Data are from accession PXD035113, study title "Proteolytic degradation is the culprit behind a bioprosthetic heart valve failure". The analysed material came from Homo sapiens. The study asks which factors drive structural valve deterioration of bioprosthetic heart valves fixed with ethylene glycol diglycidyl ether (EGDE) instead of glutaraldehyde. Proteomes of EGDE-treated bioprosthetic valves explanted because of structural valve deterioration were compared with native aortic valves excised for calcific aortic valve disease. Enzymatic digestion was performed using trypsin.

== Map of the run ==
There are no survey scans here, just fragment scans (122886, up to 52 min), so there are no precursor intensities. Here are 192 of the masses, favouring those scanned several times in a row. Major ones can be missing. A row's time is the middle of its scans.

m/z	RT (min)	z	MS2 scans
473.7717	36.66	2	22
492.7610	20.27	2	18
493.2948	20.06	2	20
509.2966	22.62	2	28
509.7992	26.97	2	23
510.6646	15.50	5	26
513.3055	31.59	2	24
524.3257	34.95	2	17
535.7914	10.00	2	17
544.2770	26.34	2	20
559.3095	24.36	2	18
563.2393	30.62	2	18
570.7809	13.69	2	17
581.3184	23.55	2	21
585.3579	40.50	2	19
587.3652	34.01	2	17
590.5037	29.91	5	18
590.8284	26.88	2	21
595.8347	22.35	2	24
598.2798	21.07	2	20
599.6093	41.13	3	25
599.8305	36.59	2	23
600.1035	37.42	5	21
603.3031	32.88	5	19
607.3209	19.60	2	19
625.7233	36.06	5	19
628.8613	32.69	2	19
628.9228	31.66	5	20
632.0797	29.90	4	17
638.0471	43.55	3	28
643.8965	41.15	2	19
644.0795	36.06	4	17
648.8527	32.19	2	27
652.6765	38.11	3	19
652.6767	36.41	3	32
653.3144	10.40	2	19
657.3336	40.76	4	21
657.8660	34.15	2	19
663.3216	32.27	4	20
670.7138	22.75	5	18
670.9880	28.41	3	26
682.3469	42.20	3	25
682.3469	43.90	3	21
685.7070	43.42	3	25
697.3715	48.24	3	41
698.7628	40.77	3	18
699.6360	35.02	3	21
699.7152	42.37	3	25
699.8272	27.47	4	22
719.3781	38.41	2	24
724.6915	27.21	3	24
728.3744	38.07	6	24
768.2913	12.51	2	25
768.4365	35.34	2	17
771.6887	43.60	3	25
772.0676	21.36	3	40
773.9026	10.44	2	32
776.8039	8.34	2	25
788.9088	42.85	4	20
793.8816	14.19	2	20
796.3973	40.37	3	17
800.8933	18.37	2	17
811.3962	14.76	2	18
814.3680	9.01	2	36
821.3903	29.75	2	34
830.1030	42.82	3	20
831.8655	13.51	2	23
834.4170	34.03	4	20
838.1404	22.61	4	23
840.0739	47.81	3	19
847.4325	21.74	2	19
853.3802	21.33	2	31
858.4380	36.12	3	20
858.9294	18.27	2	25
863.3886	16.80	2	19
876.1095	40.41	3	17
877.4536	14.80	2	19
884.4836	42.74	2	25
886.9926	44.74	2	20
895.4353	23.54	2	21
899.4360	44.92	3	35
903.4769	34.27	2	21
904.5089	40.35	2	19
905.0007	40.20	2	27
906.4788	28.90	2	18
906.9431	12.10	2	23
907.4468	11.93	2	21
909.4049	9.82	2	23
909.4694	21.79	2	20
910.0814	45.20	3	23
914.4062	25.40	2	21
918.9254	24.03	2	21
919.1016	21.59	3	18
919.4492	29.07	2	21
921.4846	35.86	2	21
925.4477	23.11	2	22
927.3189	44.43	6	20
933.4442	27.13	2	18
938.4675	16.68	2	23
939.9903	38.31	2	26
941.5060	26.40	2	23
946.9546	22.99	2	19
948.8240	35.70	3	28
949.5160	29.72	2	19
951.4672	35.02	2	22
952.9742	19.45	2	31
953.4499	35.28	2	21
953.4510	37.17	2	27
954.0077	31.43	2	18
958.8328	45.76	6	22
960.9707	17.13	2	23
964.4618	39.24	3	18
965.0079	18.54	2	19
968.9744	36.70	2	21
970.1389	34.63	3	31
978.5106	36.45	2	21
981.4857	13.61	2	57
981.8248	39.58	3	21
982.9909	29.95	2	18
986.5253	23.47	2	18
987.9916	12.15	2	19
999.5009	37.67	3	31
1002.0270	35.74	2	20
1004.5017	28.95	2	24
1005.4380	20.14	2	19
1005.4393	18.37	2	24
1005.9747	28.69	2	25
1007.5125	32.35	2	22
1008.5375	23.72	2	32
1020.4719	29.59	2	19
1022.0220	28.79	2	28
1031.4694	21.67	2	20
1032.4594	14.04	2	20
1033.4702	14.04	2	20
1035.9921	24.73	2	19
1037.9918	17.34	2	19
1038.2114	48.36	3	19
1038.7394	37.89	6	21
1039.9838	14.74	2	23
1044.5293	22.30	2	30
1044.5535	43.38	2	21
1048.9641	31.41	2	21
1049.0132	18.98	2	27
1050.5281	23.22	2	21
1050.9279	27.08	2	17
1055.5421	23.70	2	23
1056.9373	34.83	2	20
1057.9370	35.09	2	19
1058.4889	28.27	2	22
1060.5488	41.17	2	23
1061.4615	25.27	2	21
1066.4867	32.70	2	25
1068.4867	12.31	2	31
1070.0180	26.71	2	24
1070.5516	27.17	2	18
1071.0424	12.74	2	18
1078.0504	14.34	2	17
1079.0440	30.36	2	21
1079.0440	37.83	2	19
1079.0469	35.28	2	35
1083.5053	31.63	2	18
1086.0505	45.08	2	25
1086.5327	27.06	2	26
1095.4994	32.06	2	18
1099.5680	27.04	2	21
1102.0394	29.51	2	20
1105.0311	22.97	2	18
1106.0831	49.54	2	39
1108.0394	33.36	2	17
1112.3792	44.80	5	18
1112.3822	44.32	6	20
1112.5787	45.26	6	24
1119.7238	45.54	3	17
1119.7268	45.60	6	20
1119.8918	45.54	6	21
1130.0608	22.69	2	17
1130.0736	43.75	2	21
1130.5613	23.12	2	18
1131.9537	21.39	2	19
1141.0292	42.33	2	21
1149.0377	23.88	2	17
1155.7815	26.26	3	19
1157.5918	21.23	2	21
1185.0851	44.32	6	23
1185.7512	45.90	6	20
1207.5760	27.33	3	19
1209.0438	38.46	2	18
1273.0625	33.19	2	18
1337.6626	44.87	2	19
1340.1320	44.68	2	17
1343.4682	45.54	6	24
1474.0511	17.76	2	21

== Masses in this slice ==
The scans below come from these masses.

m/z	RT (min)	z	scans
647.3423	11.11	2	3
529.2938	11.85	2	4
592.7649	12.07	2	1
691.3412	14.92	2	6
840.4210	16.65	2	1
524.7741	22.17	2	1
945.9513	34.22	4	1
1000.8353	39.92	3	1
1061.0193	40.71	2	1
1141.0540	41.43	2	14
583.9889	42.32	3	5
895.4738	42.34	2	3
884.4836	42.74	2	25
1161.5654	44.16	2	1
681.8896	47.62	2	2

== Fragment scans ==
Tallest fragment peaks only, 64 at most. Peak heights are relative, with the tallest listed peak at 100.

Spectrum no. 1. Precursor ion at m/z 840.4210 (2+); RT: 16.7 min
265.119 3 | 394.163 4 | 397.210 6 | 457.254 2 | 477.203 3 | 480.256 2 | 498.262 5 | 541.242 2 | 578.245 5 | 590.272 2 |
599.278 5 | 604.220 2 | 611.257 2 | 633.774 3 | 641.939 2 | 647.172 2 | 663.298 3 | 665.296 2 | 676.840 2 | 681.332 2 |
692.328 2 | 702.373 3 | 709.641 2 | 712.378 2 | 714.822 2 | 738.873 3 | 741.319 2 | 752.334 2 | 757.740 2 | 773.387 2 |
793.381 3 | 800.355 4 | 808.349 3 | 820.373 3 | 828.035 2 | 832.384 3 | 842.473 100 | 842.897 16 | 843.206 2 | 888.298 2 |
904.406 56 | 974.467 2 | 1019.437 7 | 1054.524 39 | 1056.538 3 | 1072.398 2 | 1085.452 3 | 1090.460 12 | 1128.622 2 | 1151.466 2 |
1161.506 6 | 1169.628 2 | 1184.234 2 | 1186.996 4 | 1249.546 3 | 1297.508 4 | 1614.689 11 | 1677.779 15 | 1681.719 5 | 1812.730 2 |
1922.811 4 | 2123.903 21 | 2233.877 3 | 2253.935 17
Peak labels: none made
Best candidate: no confident match
A peptide near this m/z would explain some peaks: TYETTLEKC(+57.02)C(+57.02)AAADPHEC(+57.02)YAK/3 at m/z 840.03, with b2+ 265.12, b3+ 394.16, y4+ 541.24, y9+ 1090.46, y10+ 1161.51, y16+ 1922.81

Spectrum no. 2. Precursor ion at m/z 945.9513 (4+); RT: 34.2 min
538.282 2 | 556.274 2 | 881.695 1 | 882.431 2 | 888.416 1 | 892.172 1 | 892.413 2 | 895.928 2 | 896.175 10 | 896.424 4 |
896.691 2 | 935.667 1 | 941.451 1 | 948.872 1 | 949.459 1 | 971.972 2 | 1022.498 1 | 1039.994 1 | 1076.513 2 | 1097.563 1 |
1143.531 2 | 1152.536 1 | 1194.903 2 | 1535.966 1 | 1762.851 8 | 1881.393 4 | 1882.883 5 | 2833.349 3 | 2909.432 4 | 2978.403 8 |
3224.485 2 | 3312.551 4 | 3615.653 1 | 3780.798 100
Peak labels: {"1039.99": "y18++", "1022.50": "y28+++", "3312.55": "y30+ +SC(+57.02)", "895.93": "y33++++ +GPN", "556.27": "b6+", "941.45": "parent-H2O++++", "3780.80": "parent+"}
Best candidate: SLGPNSC(+57.02)SAN(+0.98)GPGLYLIHGPNLYC(+57.02)YSDVEKLNAAK (outside chance) / SLGPNSC(+57.02)SANGPGLYLIHGPNLYC(+57.02)YSDVEKLN(+0.98)AAK (outside chance)
Too few site-determining ions to place the modification firmly.

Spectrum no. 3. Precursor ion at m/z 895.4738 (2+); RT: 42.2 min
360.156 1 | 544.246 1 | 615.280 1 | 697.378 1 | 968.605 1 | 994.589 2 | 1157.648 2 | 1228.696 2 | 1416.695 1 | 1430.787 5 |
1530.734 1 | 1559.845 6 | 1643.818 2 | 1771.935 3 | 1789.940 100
Peak labels: none made
Best candidate: none found

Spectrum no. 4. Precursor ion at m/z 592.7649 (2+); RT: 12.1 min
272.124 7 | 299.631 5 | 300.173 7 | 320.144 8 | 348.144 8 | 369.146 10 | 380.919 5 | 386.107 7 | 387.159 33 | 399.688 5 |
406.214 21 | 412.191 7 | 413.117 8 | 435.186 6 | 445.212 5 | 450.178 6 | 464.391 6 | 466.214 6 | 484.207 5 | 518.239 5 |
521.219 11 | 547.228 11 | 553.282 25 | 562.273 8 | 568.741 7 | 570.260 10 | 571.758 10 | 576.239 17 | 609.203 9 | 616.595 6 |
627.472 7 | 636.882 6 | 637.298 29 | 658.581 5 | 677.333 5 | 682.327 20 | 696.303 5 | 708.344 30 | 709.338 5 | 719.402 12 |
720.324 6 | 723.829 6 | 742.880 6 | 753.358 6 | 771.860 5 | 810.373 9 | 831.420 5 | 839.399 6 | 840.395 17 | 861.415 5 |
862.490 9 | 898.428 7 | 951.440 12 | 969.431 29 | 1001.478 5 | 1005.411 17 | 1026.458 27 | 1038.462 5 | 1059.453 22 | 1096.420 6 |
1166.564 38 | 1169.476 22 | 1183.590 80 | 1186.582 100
Peak labels: {"406.21": "y3+ +VC(+57.02)K", "553.28": "y4+ +F", "682.33": "y5+ +E", "753.36": "y6+ +A", "840.40": "y7+ +S", "969.43": "y8+ +E", "1026.46": "y9+ +G", "412.19": "y7-NH3++", "951.44": "y8-H2O+"}
Best candidate: (+57.02)-TGESAEFVC(+57.02)K (uncertain)

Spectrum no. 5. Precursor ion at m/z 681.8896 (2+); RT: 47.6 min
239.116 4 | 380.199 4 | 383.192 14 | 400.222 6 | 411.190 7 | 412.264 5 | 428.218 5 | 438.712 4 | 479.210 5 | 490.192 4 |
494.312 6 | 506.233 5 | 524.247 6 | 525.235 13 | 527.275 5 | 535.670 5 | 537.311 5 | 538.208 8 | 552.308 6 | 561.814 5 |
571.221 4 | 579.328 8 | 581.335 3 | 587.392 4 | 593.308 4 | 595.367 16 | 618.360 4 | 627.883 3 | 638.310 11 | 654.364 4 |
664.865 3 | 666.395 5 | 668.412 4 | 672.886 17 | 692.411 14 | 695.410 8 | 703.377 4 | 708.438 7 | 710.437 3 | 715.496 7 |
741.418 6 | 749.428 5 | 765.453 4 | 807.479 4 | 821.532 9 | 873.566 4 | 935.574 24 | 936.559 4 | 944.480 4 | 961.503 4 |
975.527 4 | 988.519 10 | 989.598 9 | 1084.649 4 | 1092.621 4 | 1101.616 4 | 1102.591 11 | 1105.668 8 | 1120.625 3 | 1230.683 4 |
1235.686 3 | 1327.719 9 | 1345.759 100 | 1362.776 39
Peak labels: {"494.31": "y4+", "595.37": "y5+ +T", "708.44": "y6+ +L", "821.53": "y7+ +I", "935.57": "y8+ +N", "1105.67": "y10+ +GI", "428.22": "b4+", "411.19": "b4-NH3+", "524.25": "b5-H2O+", "525.24": "b5-NH3+", "638.31": "b6-NH3+", "988.52": "b9-H2O+", "1101.62": "b10-H2O+", "1102.59": "b10-NH3+", "400.22": "a4+", "672.89": "parent-H2O++", "1362.78": "parent+"}
Best candidate: QEGINILTHLPK (secure)

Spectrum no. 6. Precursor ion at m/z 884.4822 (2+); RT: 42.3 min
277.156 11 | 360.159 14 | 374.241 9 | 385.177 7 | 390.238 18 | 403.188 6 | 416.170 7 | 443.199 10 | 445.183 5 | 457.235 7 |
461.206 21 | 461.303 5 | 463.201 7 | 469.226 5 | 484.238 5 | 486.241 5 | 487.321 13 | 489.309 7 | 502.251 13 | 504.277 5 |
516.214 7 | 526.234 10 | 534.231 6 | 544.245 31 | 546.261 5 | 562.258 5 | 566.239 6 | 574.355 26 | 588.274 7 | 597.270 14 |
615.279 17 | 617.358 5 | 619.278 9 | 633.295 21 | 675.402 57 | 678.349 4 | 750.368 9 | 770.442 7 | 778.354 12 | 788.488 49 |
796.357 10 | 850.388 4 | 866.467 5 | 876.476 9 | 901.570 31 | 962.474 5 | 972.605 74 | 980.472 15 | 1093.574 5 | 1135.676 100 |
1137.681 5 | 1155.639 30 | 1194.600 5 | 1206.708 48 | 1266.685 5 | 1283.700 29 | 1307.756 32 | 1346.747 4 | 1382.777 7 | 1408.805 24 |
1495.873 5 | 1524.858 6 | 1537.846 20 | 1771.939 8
Peak labels: {"374.24": "y3+ +NLK", "487.32": "y4+ +L", "574.36": "y5+ +S", "675.40": "y6+ +T", "788.49": "y7+ +L", "901.57": "y8+ +L", "972.61": "y9+ +A", "1135.68": "y10+ +Y", "1206.71": "y11+ +A", "1307.76": "y12+ +T", "1408.81": "y13+ +T", "1537.85": "y14+ +E", "360.16": "b3+ +MVE", "461.21": "b4+ +T", "562.26": "b5+ +T", "633.30": "b6+ +A", "796.36": "b7+ +Y", "980.47": "b9+ +AL", "1093.57": "b10+ +L", "1194.60": "b11+ +T", "443.20": "b4-H2O+", "544.25": "b5-H2O+", "615.28": "b6-H2O+", "778.35": "b7-H2O+", "962.47": "b9-H2O+"}
Best candidate: MVETTAYALLTSLNLK (secure)

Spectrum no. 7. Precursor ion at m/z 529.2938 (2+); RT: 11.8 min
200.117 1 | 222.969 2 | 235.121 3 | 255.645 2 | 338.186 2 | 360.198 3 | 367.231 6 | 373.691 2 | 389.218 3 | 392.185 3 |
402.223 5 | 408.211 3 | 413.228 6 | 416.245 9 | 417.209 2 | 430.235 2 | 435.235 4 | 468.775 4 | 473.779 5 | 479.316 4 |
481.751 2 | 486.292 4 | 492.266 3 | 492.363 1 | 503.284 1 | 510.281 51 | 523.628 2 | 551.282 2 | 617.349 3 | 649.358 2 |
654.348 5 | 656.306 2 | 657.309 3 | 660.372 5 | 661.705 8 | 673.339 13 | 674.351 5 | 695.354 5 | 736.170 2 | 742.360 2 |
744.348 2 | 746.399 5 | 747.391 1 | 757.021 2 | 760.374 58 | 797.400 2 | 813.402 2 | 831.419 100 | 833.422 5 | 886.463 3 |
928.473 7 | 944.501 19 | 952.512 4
Peak labels: {"413.23": "y3+ +HTR", "510.28": "y4+ +P", "255.65": "y4++", "673.34": "y5+ +Y", "760.37": "y6+ +S", "831.42": "y7+ +A", "944.50": "y8+ +L", "492.27": "y4-H2O+", "742.36": "y6-H2O+", "813.40": "y7-H2O+", "367.23": "b4-H2O+", "235.12": "internal PH"}
Best candidate: LLASYPHTR (secure)

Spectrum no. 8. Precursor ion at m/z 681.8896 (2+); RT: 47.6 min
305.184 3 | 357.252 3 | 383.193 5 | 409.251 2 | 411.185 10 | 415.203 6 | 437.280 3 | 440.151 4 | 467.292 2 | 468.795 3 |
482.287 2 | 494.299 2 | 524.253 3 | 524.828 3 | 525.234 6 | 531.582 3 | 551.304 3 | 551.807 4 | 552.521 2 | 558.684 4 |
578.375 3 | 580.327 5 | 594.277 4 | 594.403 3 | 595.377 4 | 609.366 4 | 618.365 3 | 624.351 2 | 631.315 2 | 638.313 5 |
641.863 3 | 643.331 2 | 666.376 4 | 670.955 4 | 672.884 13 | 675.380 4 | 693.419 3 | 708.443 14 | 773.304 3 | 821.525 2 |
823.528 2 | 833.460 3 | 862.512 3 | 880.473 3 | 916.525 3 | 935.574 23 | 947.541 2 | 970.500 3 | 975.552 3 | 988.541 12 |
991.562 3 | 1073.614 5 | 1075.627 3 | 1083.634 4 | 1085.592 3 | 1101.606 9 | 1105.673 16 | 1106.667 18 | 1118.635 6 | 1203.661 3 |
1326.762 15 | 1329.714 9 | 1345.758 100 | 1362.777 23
The same precursor as scan 5 and at about the same time. Shared peaks include scan 5's y6+, y7+, y8+ and y10+.
Peak labels: {"357.25": "y3+ +LPK", "494.30": "y4+ +H", "708.44": "y6+ +LT", "821.53": "y7+ +I", "935.57": "y8+ +N", "524.83": "y9++ +I", "1105.67": "y10+ +G", "411.19": "b4-NH3+", "524.25": "b5-H2O+", "525.23": "b5-NH3+", "638.31": "b6-NH3+", "1101.61": "b10-H2O+", "551.30": "b10-H2O++", "551.81": "b10-NH3++", "672.88": "parent-H2O++", "1362.78": "parent+", "1106.67": "y10+ isotope"}
Best candidate: QEGINILTHLPK (secure)

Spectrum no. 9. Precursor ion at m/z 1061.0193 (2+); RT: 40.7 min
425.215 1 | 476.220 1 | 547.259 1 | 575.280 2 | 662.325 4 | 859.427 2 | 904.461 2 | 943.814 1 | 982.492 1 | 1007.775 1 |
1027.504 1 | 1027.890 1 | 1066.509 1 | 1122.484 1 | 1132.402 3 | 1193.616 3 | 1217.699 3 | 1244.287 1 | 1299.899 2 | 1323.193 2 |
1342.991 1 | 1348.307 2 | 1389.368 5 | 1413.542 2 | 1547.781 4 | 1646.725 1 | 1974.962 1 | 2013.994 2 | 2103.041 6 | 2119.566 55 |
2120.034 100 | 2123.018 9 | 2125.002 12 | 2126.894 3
Peak labels: {"425.22": "y3+ +SYR", "859.43": "y7+", "476.22": "b5+", "575.28": "b6+ +V", "662.33": "b7+ +S", "904.46": "b9+ +IE"}
Best candidate: MGSSLVSIESAAESSFLSYR (probable)

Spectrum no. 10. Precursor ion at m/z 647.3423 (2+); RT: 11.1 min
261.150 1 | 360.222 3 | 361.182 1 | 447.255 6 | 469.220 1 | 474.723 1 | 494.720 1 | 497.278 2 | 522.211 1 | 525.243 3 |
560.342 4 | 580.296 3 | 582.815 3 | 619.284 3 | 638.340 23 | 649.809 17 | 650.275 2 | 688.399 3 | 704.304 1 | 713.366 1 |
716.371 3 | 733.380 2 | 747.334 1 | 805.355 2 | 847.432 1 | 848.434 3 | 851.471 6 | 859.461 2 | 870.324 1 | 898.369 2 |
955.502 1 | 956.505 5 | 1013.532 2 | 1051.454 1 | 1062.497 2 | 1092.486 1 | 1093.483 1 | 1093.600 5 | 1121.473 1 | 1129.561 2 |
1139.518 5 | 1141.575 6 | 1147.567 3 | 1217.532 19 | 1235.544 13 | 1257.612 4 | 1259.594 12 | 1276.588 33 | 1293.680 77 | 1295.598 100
Peak labels: {"360.22": "y3+ +VNK", "447.26": "y4+ +S", "560.34": "y5+ +I", "688.40": "y6+ +Q", "851.47": "y7+ +Y", "1093.60": "y9+ +NK", "582.82": "y10++ +A", "847.43": "b7+", "1147.57": "b10+ +SVN", "1129.56": "b10-H2O+", "638.34": "parent-H2O++", "1293.68": "parent+"}
Best candidate: EANKYQISVNK (probable)

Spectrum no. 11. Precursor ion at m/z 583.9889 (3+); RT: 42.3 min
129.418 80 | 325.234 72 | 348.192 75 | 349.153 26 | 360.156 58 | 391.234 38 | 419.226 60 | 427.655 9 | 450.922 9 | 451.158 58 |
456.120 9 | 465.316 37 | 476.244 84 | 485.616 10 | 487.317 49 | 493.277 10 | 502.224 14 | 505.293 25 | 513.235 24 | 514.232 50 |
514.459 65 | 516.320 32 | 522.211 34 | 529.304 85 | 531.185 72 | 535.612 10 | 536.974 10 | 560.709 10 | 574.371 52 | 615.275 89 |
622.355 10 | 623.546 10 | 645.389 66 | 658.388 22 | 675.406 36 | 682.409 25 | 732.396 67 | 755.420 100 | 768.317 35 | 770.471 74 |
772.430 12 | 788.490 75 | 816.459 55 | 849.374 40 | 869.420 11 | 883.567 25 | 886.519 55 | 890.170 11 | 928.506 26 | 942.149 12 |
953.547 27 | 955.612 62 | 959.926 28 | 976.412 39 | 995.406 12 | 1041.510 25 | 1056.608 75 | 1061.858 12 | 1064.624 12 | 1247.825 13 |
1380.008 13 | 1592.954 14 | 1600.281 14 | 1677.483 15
Peak labels: {"487.32": "y4+", "675.41": "y6+ +TS", "788.49": "y7+ +L", "360.16": "b3+ +MVE", "615.28": "b6+ +T(-18.01)TA", "849.37": "b8+ +YA", "770.47": "y7-H2O+", "883.57": "y8-H2O+", "348.19": "internal YAL", "419.23": "internal AYAL"}
Best candidate: MVET(-18.01)TAYALLTSLNLK (outside chance) / MVETT(-18.01)AYALLTSLNLK (outside chance)
Too few site-determining ions to place the modification firmly.

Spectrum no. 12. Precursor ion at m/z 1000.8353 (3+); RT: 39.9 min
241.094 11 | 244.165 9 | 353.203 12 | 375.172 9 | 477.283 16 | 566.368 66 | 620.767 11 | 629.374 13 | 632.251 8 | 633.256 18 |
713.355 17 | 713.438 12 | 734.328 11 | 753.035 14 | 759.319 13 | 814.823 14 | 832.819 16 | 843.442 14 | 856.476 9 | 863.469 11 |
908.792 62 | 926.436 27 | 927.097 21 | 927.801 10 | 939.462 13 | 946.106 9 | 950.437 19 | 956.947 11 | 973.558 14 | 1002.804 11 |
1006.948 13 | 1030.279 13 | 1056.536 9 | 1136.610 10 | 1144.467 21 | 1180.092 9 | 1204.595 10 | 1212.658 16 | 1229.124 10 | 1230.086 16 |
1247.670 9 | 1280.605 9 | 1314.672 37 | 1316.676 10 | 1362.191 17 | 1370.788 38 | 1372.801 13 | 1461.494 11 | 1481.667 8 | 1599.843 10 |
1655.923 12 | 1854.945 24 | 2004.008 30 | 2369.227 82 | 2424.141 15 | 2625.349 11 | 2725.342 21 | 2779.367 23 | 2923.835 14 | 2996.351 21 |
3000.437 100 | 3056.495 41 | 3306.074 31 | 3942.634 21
Peak labels: {"244.17": "y2+ +PK", "566.37": "y5+ +PPK", "713.44": "y6+ +F", "1370.79": "y13+", "1136.61": "y21++", "2369.23": "y22+ +P", "1362.19": "y25++ +PPC(+57.02)", "375.17": "b3+ +(+57.02)-YGP", "632.25": "b5+ +PC(+57.02)", "1144.47": "b10+"}
Best candidate: (+57.02)-YGPPC(+57.02)PSC(+57.02)PAPEFLGGPSVFLFPPKPK (outside chance)

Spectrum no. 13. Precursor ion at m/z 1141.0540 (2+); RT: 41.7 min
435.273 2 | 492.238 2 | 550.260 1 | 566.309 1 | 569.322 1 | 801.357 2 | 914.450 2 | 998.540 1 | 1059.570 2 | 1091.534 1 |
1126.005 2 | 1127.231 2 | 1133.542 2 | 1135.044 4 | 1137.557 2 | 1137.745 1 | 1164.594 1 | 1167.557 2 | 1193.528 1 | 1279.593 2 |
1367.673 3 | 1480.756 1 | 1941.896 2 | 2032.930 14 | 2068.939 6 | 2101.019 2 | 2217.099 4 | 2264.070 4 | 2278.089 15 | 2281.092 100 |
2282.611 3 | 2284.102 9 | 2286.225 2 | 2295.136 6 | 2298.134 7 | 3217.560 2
Peak labels: {"435.27": "y3+ +LFR", "566.31": "y4+ +M", "1367.67": "y11+", "1480.76": "y12+ +I", "2068.94": "y18+", "801.36": "b8+", "914.45": "b9+ +I", "1941.90": "b18-H2O+"}
Best candidate: IVEGSDAEIGM(+15.99)SPWQVMLFR (probable)

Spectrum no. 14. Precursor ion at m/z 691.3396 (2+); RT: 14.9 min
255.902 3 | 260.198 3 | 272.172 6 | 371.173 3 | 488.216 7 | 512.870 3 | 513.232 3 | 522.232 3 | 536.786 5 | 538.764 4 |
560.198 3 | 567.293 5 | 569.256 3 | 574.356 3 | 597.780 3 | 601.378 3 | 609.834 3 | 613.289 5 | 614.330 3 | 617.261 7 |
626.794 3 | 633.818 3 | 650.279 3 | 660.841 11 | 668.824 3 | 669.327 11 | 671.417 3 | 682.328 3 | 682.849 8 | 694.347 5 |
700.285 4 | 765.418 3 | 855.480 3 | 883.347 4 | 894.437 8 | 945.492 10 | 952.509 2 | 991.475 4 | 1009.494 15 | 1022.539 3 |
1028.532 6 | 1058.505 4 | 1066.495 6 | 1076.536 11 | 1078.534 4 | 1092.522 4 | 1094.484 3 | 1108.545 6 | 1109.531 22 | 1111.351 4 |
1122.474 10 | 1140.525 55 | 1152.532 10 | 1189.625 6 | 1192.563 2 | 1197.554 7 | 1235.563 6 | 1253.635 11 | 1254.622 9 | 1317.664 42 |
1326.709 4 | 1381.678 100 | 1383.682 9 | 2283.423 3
Peak labels: {"260.20": "y2+ +LK", "765.42": "y6+", "1009.49": "y8+ +DE", "1140.53": "y9+ +M", "1253.64": "y10+ +L", "488.22": "b4+", "617.26": "b5+ +E", "1122.47": "b9+", "1235.56": "b10+ +L", "945.49": "y8-CH4SO+", "991.48": "y8-H2O+", "1076.54": "y9-CH4SO+", "700.29": "b6-H2O+", "1094.48": "a9+", "682.33": "parent-H2O++", "1381.68": "parent+"}
Best candidate: (+57.02)-ALMDETM(+15.99)KELK (favoured) / ALM(+57.02)DETM(+15.99)KELK (outside chance)
Too few site-determining ions to place the modification firmly.

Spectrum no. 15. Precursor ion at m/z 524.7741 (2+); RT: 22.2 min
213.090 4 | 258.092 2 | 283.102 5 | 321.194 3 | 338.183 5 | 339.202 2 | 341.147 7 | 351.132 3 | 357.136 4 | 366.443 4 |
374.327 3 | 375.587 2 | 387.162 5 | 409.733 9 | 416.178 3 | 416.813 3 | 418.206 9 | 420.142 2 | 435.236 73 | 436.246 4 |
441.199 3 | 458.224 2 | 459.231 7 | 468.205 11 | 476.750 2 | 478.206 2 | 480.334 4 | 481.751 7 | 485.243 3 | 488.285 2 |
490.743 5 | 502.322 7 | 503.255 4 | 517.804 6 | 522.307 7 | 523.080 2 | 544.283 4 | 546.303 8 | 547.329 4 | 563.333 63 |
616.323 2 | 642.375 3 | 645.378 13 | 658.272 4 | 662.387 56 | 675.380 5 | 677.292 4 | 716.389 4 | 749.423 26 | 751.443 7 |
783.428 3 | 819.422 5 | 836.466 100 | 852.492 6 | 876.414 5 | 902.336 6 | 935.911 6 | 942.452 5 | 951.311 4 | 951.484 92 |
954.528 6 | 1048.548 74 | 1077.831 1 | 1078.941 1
Peak labels: {"338.18": "y2+ +YR", "435.24": "y3+ +P", "563.33": "y4+ +K", "662.39": "y5+ +V", "749.42": "y6+ +S", "836.47": "y7+ +S", "951.48": "y8+ +D", "213.09": "b2+ +PD", "418.21": "y3-NH3+", "546.30": "y4-NH3+", "645.38": "y5-NH3+", "819.42": "y7-NH3+", "409.73": "y7-H2O++", "468.21": "b5-H2O+", "1048.55": "parent+", "488.29": "internal VKPY"}
Best candidate: PDSSVKPYR (secure)

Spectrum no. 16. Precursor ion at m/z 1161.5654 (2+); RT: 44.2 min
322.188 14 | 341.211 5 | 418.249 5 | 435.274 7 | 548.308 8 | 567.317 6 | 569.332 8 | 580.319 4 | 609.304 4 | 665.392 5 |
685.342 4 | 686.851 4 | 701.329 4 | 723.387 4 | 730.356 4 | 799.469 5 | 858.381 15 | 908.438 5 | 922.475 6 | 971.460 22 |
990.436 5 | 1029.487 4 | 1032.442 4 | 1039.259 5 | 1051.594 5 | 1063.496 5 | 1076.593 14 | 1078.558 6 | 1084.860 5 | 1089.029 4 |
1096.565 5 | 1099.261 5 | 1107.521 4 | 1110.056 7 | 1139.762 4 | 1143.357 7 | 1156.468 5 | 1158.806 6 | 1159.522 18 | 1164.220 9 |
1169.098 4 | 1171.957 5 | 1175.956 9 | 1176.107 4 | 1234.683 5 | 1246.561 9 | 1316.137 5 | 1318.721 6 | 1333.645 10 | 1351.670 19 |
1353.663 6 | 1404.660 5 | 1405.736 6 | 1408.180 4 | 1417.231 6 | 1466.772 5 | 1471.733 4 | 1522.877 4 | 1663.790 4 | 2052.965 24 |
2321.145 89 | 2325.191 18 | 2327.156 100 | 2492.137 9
Peak labels: {"322.19": "y2+ +FR", "435.27": "y3+ +L", "665.39": "y5+ +VM", "1351.67": "y11+", "2052.97": "y18+", "858.38": "b8+", "971.46": "b9+ +I", "1159.52": "b11+ +GM", "1246.56": "b12+ +S", "418.25": "y3-NH3+", "1333.65": "y11-H2O+"}
Best candidate: (+57.02)-IVEGSDAEIGMSPWQVMLFR (outside chance)

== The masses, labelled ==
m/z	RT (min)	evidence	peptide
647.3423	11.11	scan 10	EANKYQISVNK
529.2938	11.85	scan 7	LLASYPHTR
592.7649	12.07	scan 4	(+57.02)-TGESAEFVC(+57.02)K (only a guess)
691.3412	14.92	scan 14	(+57.02)-ALMDETM(+15.99)KELK (site uncertain)
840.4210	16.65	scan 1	unlabelled
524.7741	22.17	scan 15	PDSSVKPYR
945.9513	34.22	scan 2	SLGPNSC(+57.02)SAN(+0.98)GPGLYLIHGPNLYC(+57.02)YSDVEKLNAAK (only a guess)
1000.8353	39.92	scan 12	(+57.02)-YGPPC(+57.02)PSC(+57.02)PAPEFLGGPSVFLFPPKPK (only a guess)
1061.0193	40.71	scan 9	MGSSLVSIESAAESSFLSYR
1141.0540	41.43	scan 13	IVEGSDAEIGM(+15.99)SPWQVMLFR
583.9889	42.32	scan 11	MVET(-18.01)TAYALLTSLNLK (only a guess)
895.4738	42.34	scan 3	unlabelled
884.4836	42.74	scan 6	MVETTAYALLTSLNLK
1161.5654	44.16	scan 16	(+57.02)-IVEGSDAEIGMSPWQVMLFR (only a guess)
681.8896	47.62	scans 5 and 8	QEGINILTHLPK